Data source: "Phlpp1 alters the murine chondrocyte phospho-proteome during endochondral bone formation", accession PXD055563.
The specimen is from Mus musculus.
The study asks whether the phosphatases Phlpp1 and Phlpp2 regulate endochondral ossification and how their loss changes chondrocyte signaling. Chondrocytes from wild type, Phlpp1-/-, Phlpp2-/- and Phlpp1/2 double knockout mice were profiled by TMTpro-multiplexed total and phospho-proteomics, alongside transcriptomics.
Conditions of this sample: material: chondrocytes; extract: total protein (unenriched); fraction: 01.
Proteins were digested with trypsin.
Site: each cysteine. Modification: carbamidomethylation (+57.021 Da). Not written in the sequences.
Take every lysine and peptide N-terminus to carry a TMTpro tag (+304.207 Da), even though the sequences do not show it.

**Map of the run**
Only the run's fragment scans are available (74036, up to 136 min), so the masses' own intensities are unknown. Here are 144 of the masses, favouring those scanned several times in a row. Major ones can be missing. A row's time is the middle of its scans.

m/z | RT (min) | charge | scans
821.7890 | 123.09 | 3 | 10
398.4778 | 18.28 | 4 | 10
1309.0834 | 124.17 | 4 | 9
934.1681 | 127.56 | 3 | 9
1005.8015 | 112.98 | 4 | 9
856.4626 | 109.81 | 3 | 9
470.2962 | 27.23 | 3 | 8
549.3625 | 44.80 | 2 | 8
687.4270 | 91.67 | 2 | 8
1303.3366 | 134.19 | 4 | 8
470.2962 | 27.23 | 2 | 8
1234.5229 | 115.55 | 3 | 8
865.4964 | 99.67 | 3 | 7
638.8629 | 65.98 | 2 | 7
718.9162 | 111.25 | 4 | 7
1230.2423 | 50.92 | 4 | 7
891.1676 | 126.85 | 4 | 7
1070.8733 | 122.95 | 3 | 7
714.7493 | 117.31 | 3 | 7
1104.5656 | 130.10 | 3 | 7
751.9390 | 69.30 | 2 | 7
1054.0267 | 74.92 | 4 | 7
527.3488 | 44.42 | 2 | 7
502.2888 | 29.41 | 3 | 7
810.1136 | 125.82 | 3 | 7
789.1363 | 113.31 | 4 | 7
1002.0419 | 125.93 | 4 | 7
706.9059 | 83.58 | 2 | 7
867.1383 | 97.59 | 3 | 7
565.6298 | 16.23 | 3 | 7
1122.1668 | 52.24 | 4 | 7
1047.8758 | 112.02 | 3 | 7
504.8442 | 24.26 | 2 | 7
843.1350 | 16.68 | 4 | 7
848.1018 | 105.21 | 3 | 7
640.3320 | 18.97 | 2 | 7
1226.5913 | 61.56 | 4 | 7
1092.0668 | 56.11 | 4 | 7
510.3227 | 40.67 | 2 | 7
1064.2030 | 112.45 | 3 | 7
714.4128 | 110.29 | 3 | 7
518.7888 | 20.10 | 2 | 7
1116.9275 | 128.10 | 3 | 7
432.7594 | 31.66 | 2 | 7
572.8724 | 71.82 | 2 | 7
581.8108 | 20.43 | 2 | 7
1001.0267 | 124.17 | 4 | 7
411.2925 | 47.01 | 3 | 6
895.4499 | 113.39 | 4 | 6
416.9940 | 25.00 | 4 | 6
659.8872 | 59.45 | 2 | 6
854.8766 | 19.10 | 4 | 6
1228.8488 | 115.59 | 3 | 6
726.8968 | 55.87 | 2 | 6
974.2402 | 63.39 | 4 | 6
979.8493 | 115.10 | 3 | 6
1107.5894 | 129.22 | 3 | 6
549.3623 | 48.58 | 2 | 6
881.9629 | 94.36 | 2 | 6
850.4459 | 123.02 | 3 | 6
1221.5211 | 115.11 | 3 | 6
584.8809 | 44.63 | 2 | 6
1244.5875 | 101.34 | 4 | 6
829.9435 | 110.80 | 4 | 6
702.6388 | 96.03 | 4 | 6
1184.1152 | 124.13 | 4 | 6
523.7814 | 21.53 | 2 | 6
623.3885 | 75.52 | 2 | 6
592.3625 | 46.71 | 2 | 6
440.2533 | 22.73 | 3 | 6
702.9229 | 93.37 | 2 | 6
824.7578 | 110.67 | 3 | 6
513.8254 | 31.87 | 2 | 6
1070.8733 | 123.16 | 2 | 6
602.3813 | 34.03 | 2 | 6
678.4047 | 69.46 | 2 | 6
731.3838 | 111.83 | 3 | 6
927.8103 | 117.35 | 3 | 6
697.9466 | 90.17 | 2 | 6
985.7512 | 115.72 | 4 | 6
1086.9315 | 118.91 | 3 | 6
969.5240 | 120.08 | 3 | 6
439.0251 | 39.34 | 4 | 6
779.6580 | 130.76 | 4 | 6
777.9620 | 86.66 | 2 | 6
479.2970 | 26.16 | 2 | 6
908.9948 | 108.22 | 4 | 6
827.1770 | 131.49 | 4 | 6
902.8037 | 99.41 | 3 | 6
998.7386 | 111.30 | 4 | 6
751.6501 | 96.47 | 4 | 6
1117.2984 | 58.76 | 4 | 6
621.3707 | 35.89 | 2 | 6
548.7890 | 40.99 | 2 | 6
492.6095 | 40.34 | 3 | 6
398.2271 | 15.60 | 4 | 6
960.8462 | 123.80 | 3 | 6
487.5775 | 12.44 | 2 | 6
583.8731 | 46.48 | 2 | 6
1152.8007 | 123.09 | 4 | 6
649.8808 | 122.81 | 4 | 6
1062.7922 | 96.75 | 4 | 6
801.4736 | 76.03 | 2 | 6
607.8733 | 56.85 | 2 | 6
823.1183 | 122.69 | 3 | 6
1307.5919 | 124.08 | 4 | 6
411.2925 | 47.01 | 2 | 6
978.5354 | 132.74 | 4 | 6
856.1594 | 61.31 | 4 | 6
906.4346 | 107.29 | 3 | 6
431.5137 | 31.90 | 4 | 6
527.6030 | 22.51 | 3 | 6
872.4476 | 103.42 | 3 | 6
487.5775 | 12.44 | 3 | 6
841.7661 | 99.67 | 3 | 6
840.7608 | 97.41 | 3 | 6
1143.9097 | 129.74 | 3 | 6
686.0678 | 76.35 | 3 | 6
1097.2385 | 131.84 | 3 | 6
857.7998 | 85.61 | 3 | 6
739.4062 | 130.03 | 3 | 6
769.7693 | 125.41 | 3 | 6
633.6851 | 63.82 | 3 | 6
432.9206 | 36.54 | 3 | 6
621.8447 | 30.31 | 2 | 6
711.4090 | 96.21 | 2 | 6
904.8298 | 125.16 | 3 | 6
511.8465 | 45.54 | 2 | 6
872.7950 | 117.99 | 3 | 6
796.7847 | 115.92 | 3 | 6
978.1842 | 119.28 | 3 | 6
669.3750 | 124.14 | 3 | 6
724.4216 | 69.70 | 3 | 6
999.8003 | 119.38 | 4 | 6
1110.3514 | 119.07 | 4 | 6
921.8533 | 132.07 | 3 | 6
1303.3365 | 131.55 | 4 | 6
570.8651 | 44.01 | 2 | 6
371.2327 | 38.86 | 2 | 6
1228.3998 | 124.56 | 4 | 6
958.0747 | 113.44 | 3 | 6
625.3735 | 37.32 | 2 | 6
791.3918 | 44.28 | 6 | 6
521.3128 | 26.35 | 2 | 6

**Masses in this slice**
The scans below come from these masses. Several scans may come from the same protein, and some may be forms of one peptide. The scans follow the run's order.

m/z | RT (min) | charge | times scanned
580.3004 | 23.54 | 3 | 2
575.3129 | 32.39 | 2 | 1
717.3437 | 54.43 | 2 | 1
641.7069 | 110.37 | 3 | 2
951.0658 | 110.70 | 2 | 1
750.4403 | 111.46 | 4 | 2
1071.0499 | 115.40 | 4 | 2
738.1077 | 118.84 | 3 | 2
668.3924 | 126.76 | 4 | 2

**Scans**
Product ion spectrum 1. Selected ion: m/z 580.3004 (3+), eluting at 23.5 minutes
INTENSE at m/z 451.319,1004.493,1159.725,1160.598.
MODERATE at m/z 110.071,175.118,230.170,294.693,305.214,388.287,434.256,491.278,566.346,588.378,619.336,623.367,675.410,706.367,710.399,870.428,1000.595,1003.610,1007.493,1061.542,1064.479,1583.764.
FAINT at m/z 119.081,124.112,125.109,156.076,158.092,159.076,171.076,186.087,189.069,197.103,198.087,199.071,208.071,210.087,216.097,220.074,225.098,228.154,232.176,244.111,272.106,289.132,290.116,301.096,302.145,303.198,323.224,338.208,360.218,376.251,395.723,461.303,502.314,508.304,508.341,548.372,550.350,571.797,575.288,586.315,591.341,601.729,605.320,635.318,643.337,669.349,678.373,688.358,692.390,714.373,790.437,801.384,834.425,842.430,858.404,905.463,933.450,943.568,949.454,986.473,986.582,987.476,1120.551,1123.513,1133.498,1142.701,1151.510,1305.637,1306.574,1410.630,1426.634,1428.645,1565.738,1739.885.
Call: EGQSQDDSHK [firm, 99%]
Protein: rRNA N(6)-adenosine-methyltransferase ZCCHC4 (Zcchc4, Q8BKW4)
Marked peaks: y1 (451.319), b3 (619.336), imm H (110.071), tag ion (305.214), b1 (434.256), y2 (588.378), y3 (675.410), b7 (1064.479), y2++ (294.693), b2 (491.278), b4 (706.367), b8 (1151.510), b4-H2O (688.358), b6 (949.454), y4 (790.437), y5 (905.463), y3++ (338.208), y9 (1305.637), a3 (591.341), y7 (1120.551), b8-H2O (1133.498), a8 (1123.513), a4 (678.373), b5 (834.425), y4++ (395.723)

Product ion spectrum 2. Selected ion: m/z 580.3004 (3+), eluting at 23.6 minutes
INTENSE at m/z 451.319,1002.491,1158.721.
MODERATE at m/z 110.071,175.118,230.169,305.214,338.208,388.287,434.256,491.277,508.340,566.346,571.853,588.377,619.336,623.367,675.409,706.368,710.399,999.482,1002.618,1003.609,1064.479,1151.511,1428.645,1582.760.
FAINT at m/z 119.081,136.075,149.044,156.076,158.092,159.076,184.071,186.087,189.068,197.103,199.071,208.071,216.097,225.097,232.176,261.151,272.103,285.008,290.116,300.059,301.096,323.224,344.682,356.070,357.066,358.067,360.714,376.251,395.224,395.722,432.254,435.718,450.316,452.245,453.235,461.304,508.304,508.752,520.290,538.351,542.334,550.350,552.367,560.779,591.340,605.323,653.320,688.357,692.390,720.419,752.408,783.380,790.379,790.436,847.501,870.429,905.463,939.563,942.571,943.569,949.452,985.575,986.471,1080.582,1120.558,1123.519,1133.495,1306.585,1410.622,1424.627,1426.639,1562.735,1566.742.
Same precursor as scan 1 and at about the same time. The peaks in common include that scan's y1, y2, y3, y3++, y4, y4++, y5 and y7.
Call: EGQSQDDSHK [firm, 99%]
Protein: rRNA N(6)-adenosine-methyltransferase ZCCHC4 (Zcchc4, Q8BKW4)
Marked peaks: y1 (451.319), y2 (588.377), b3 (619.336), imm H (110.071), tag ion (305.214), b7 (1064.479), b1 (434.256), y3 (675.409), b2 (491.277), b8 (1151.511), b4 (706.368), y3++ (338.208), a3 (591.340), y5 (905.463), b6 (949.452), y4 (790.436), b4-H2O (688.357), b8-H2O (1133.495), y4++ (395.722), y9++ (653.320), y7++ (560.779), y7 (1120.558), a8 (1123.519), y6-NH3++ (508.752), y5++ (453.235)

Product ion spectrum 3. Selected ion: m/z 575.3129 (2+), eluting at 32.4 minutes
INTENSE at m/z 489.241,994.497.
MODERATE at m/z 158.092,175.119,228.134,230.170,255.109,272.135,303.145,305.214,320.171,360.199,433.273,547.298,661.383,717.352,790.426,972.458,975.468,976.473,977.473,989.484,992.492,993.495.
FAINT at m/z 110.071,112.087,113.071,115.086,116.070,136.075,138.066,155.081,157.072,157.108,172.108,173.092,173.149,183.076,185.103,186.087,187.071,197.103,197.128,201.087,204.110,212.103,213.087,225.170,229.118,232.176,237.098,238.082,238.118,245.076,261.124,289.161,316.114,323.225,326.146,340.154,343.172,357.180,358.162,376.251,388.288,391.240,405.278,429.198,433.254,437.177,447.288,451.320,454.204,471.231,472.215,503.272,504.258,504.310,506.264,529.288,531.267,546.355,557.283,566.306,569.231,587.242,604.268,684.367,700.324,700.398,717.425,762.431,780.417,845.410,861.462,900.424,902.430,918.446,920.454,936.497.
Call: QLDEANR [firm, 99%]
Protein: GA-binding protein subunit beta-1 (Gabpb1, Q00420)
Marked peaks: y4 (489.241), y1 (175.119), y3 (360.199), b3 (661.383), b1 (433.273), y2-NH3 (272.135), b4 (790.426), y1-NH3 (158.092), tag ion (305.214), y6 (717.352), b2 (546.355), y5 (604.268), y4-H2O (471.231), y3-NH3 (343.172), imm R-NH3 (112.087), y4-NH3 (472.215), y5-NH3 (587.242), int. LDE (358.162), a1 (405.278), y2 (289.161), a4 (762.431), b5 (861.462), int. DEA (316.114), y1-H2O (157.108), precursor-H2O++ (566.306), int. LDEA (429.198), y6-NH3 (700.324)

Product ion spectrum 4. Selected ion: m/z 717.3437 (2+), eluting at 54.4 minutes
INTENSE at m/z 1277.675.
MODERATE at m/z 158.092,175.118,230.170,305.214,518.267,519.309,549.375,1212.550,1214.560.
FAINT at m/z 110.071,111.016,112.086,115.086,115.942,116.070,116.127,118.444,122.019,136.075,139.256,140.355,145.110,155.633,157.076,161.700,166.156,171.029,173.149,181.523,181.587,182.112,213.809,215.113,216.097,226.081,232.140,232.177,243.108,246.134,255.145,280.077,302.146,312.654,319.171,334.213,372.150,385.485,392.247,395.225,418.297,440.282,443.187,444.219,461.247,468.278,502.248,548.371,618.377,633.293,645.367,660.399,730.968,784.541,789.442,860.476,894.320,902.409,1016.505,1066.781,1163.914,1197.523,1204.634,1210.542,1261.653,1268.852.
Call: YM[Oxidation]WDAQSGR [firm, 99%]
Protein: mRNA turnover protein 4 homolog (Mrto4, Q9D0I8)
Marked peaks: y5 (518.267), y1 (175.118), tag ion (305.214), y1-NH3 (158.092), a1 (440.282), b1 (468.278), y2-NH3 (215.113), y8-CH4SO (902.409), y3 (319.171), y3-NH3 (302.146), imm R-NH3 (112.086), y6 (633.293), y2 (232.140), imm Y (136.075)

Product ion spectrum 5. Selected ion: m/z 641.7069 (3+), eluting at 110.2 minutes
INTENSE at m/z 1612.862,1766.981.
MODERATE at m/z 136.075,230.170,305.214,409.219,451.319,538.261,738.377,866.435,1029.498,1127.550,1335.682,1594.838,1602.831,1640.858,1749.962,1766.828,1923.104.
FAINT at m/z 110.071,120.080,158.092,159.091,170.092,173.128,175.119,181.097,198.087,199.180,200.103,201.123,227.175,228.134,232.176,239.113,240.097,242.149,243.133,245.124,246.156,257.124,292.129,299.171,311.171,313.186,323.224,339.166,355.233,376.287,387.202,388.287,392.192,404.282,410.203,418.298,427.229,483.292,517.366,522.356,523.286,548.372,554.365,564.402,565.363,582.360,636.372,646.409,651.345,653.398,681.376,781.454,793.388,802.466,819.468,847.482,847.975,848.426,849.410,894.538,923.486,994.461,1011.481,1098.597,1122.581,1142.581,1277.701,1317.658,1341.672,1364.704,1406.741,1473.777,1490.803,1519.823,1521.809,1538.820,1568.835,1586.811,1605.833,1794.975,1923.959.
Call: VLETTVEIFNK with a sodium ion in place of a proton (+21.982 Da); the site is not settled [tentative, 40%]
Protein: Vacuolar protein sorting-associated protein 35 (Vps35, Q9EQH3), if the peptide is right
Marked peaks: precursor (1923.104), y1 (451.319), tag ion (305.214), y10 (1519.823), b1 (404.282), imm F (120.080), y8 (1277.701), y2 (565.363), b2 (517.366), b7 (1098.597), a1 (376.287), y9 (1406.741), b3 (646.409)

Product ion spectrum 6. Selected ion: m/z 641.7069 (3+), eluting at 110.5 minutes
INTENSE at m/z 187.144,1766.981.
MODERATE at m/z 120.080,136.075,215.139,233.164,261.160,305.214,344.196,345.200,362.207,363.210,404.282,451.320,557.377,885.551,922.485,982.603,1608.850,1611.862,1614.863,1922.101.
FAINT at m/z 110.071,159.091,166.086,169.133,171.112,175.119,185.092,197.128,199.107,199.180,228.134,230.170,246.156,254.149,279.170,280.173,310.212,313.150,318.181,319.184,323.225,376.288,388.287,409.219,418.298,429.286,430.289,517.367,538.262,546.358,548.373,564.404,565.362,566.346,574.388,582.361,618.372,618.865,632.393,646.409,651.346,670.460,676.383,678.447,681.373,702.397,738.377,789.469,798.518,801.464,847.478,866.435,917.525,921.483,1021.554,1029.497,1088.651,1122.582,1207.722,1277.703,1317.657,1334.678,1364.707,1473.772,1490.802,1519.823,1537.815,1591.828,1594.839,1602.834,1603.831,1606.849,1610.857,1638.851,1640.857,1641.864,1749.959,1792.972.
Call: unidentified

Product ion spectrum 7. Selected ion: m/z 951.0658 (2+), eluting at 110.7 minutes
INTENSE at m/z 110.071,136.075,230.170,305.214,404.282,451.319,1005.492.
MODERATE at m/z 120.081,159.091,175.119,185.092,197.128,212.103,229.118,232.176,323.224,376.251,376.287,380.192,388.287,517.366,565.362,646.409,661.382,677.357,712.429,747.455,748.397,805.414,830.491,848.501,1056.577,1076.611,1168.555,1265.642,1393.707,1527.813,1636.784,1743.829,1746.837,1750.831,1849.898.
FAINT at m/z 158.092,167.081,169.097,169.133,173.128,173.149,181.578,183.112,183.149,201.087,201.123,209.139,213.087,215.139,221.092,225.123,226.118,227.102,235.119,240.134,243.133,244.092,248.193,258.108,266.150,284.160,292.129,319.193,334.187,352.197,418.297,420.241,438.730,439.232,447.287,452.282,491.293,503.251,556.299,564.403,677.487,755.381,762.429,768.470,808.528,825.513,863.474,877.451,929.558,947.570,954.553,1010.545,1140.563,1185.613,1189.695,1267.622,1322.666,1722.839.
Call: VLETTVEIFNK [firm, 99%]
Protein: Vacuolar protein sorting-associated protein 35 (Vps35, Q9EQH3)
Marked peaks: y1 (451.319), tag ion (305.214), b1 (404.282), imm F (120.081), a1 (376.287), b7 (1076.611), b2 (517.366), b3 (646.409), b4 (747.455), b5-H2O (830.491), y3 (712.429), b5 (848.501), y2 (565.362), b6 (947.570), y4 (825.513), b8 (1189.695), b6-H2O (929.558), y5 (954.553)

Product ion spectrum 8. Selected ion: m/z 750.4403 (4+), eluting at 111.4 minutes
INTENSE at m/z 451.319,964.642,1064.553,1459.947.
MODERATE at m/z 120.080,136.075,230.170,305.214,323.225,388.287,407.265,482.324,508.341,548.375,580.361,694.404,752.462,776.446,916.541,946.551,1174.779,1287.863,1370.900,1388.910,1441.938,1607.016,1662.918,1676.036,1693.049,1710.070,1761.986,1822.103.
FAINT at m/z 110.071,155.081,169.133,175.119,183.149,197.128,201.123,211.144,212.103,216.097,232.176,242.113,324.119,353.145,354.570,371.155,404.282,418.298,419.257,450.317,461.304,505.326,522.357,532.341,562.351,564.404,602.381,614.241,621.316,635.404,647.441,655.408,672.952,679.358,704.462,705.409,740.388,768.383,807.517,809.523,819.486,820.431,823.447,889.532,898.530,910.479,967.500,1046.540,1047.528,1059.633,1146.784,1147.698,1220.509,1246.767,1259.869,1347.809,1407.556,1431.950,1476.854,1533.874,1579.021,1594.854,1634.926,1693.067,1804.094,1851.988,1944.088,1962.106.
Call: NIKPLLTAFSQLPGSENEK [firm, 99%]
Protein: THO complex subunit 1 (Thoc1, Q8R3N6)
Marked peaks: b3 (964.642), y1 (451.319), y7 (1064.553), b8 (1459.947), b7 (1388.910), b5 (1174.779), b6 (1287.863), imm F (120.080), b9 (1607.016), b7-H2O (1370.900), tag ion (305.214), b8-H2O (1441.938), b10-H2O (1676.036), y2 (580.361), y3 (694.404), b11 (1822.103), b11-H2O (1804.094), y6 (967.500), a5 (1146.784), a9 (1579.021), int. PL-CO (183.149), int. PG (155.081), int. PL (211.144), b1 (419.257), int. PGSE (371.155), b2 (532.341), y7-NH3 (1047.528), y4 (823.447), int. PGS (242.113), y5 (910.479), a6 (1259.869), y2-H2O (562.351), int. SQ (216.097), a8 (1431.950), y7-H2O (1046.540), int. PGSENE (614.241)

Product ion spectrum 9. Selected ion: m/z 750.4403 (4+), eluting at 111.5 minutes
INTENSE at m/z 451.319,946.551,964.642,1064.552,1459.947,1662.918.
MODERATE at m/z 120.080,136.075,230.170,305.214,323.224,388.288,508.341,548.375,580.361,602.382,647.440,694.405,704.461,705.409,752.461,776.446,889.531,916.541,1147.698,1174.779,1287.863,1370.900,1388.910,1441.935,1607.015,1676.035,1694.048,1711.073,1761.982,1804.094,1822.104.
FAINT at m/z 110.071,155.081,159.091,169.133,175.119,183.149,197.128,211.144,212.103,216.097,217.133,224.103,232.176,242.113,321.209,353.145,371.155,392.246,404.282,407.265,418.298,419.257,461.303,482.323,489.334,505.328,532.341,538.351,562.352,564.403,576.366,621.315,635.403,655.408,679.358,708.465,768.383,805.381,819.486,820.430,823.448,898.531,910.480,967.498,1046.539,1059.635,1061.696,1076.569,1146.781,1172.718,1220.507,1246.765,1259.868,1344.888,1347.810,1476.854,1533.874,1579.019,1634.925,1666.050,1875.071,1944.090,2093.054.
Same precursor as scan 8 and at about the same time. Shared peaks include that scan's b11, y1, y2, y3, y4, y5, y6 and y7.
Call: NIKPLLTAFSQLPGSENEK [firm, 99%]
Protein: THO complex subunit 1 (Thoc1, Q8R3N6)
Marked peaks: b3 (964.642), y1 (451.319), y7 (1064.552), b8 (1459.947), b7 (1388.910), b5 (1174.779), b6 (1287.863), imm F (120.080), b9 (1607.015), b7-H2O (1370.900), tag ion (305.214), b10-H2O (1676.035), b10 (1694.048), b8-H2O (1441.935), b11 (1822.104), y2 (580.361), y3 (694.405), b11-H2O (1804.094), y7-H2O (1046.539), y6 (967.498), b1 (419.257), int. PL-CO (183.149), a5 (1146.781), a9 (1579.019), a6 (1259.868), int. PG (155.081), int. SQ (216.097), y4 (823.448), y2-H2O (562.352), int. PL (211.144), b2 (532.341), int. PGS (242.113), b4 (1061.696), int. PGSE (371.155), y5 (910.480), a10 (1666.050), int. PGS-H2O (224.103)

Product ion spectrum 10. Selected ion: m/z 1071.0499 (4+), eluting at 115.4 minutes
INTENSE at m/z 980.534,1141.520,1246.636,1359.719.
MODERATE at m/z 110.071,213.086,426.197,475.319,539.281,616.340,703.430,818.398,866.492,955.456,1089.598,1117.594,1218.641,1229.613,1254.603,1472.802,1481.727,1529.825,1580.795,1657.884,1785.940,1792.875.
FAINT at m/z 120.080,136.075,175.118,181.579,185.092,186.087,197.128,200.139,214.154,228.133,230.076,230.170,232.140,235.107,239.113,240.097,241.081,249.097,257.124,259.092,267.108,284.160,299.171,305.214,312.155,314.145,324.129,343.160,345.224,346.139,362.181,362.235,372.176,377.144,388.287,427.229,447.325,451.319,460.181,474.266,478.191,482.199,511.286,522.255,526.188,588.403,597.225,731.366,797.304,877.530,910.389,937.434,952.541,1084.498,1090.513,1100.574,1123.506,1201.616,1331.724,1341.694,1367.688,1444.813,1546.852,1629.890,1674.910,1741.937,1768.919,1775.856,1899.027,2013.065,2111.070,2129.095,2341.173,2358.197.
Call: GILDYNHEILGQQINDFTLPDVNLIGEHSDAAELGR [firm, 99%]
Protein: Protein Hook homolog 3 (Hook3, Q8BUK6)
Marked peaks: b8 (1246.636), b6 (980.534), b9 (1359.719), y11 (1141.520), y6 (616.340), b4 (703.430), b7 (1117.594), y17 (1792.875), imm H (110.071), y9 (955.456), y12 (1254.603), b10 (1472.802), b12 (1657.884), a8 (1218.641), b13 (1785.940), a7 (1089.598), y8 (818.398), int. PD (213.086), b5 (866.492), y14 (1481.727), b11 (1529.825), b8-NH3 (1229.613), int. PDVN (426.197), b2 (475.319), y15 (1580.795), int. PDVNL (539.281), y3 (345.224), y13 (1367.688), int. PDV (312.155), b3 (588.403), y7 (731.366), y10 (1084.498), imm F (120.080), b13-NH3 (1768.919), y1 (175.118), int. HE (267.108), imm Y (136.075), b1 (362.235), b15 (2013.065), int. GQQ (314.145), int. ND (230.076), b14 (1899.027), b18-H2O (2358.197), y17-NH3 (1775.856), a9 (1331.724), int. LGQQ (427.229), int. GQ (186.087), b16-NH3 (2111.070), tag ion (305.214), y4 (474.266), a12 (1629.890), int. IND (343.160), a6 (952.541), int. NDF (377.144), y2 (232.140), int. HE-CO (239.113), int. IN (228.133), int. PD-CO (185.092), a2 (447.325), a10 (1444.813), int. GEH (324.129), b7-NH3 (1100.574), y11-H2O (1123.506), int. QQ (257.124), int. LGQ (299.171), int. HE-H2O (249.097), int. NDFT (478.191), int. IN-CO (200.139)

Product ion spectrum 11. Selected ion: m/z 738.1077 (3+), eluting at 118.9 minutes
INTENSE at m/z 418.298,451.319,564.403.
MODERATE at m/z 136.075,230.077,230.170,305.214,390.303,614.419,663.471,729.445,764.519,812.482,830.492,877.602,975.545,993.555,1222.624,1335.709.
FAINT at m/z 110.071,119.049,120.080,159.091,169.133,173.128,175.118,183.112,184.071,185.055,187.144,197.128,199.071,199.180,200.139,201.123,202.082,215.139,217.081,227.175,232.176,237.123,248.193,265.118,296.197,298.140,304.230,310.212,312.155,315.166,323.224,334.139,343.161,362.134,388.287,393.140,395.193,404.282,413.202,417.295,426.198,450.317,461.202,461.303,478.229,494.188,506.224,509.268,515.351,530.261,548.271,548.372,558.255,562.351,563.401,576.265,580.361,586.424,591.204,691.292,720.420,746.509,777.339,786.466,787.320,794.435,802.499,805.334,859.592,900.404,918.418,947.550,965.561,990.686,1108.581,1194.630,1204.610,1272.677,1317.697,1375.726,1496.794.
Call: IPVDTYN[Deamidated]NILTVLK [good, 90%] / IPVDTYNN[Deamidated]ILTVLK [speculative, 5%]
Same sequence; the site is what is uncertain.
Protein: Vacuolar protein sorting-associated protein 35 (Vps35, Q9EQH3)
Marked peaks under the best match: b1 (418.298), y1 (451.319), y2 (564.403), b5 (830.492), b4 (729.445), y4 (764.519), imm Y (136.075), b3 (614.419), b5-H2O (812.482), y3 (663.471), b9 (1335.709), b8 (1222.624), y5 (877.602), b6 (993.555), tag ion (305.214), a1 (390.303), int. N[Deamidated]N (230.077), b6-H2O (975.545), int. YN[Deamidated]N (393.140), int. PVD (312.155), b2 (515.351), b8-H2O (1204.610), int. N[Deamidated]NI (343.161), b7 (1108.581), int. TV-CO (173.128), b9-H2O (1317.697), a3 (586.424), int. PV (197.128), a6 (965.561), int. TY-CO (237.123), int. N[Deamidated]N-CO (202.082), int. LT (215.139), y5-H2O (859.592), int. TV (201.123), int. PVDT (413.202), int. DT-H2O (199.071), y6 (990.686), int. IL-CO (199.180), int. PV-CO (169.133), a5 (802.499), int. TY (265.118), y4-H2O (746.509), a8 (1194.630), int. PVDTYN[Deamidated] (691.292), int. PVDTY (576.265), int. DT (217.081), int. IL (227.175), int. LT-CO (187.144), int. TYN[Deamidated]N (494.188), int. YN[Deamidated]NI (506.224), int. TV-H2O (183.112)

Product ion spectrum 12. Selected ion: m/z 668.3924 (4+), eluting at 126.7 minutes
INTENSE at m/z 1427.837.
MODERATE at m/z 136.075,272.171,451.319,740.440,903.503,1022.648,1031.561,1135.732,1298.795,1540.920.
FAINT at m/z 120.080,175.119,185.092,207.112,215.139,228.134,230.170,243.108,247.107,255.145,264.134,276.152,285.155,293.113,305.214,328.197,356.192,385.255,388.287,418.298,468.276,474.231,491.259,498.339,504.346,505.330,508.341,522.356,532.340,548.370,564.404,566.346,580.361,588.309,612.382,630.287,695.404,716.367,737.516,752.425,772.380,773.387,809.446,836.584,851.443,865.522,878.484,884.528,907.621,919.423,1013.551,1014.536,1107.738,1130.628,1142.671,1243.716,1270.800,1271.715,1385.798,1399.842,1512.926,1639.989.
Call: KVADLYELVQYAGNIIPR [firm, 99%]
Protein: Vacuolar protein sorting-associated protein 35 (Vps35, Q9EQH3)
Marked peaks: b7 (1427.837), b5 (1135.732), b8 (1540.920), b4 (1022.648), b6 (1298.795), y8 (903.503), y7 (740.440), imm Y (136.075), y9 (1031.561), y2 (272.171), a7 (1399.842), b9 (1639.989), a6 (1270.800), y9-NH3 (1014.536), y3 (385.255), y1 (175.119), y2-NH3 (255.145), y10 (1130.628), tag ion (305.214), b3 (907.621), a8 (1512.926), b10++ (884.528), b2 (836.584), int. VQ (228.134), y5 (612.382), b1 (737.516), y4 (498.339), y11 (1243.716), int. GNI (285.155), int. AGNI (356.192), int. AGN (243.108), int. YE (293.113), a5 (1107.738)

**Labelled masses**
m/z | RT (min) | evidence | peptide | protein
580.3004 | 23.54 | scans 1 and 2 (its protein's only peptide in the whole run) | EGQSQDDSHK | Zcchc4 (rests on one peptide)
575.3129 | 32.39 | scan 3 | QLDEANR | Gabpb1
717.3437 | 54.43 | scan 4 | YM[Oxidation]WDAQSGR | Mrto4
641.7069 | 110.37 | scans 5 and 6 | VLETTVEIFNK + a sodium ion in place of a proton (+21.982 Da) (site open) (only a guess) | Vps35, if the peptide is right
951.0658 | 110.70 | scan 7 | VLETTVEIFNK | Vps35
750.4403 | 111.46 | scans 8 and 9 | NIKPLLTAFSQLPGSENEK | Thoc1
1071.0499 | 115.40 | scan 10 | GILDYNHEILGQQINDFTLPDVNLIGEHSDAAELGR | Hook3
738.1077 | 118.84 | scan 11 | IPVDTYN[Deamidated]NILTVLK (site uncertain) | Vps35
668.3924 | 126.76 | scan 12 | KVADLYELVQYAGNIIPR | Vps35

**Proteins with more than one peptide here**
- Scans 7, 11 and 12: 3 peptides of Vacuolar protein sorting-associated protein 35 (Vps35, Q9EQH3). These scans cover residues 90-107, 372-382 and 404-417 of its 796 residues. Scan 5 may belong here too.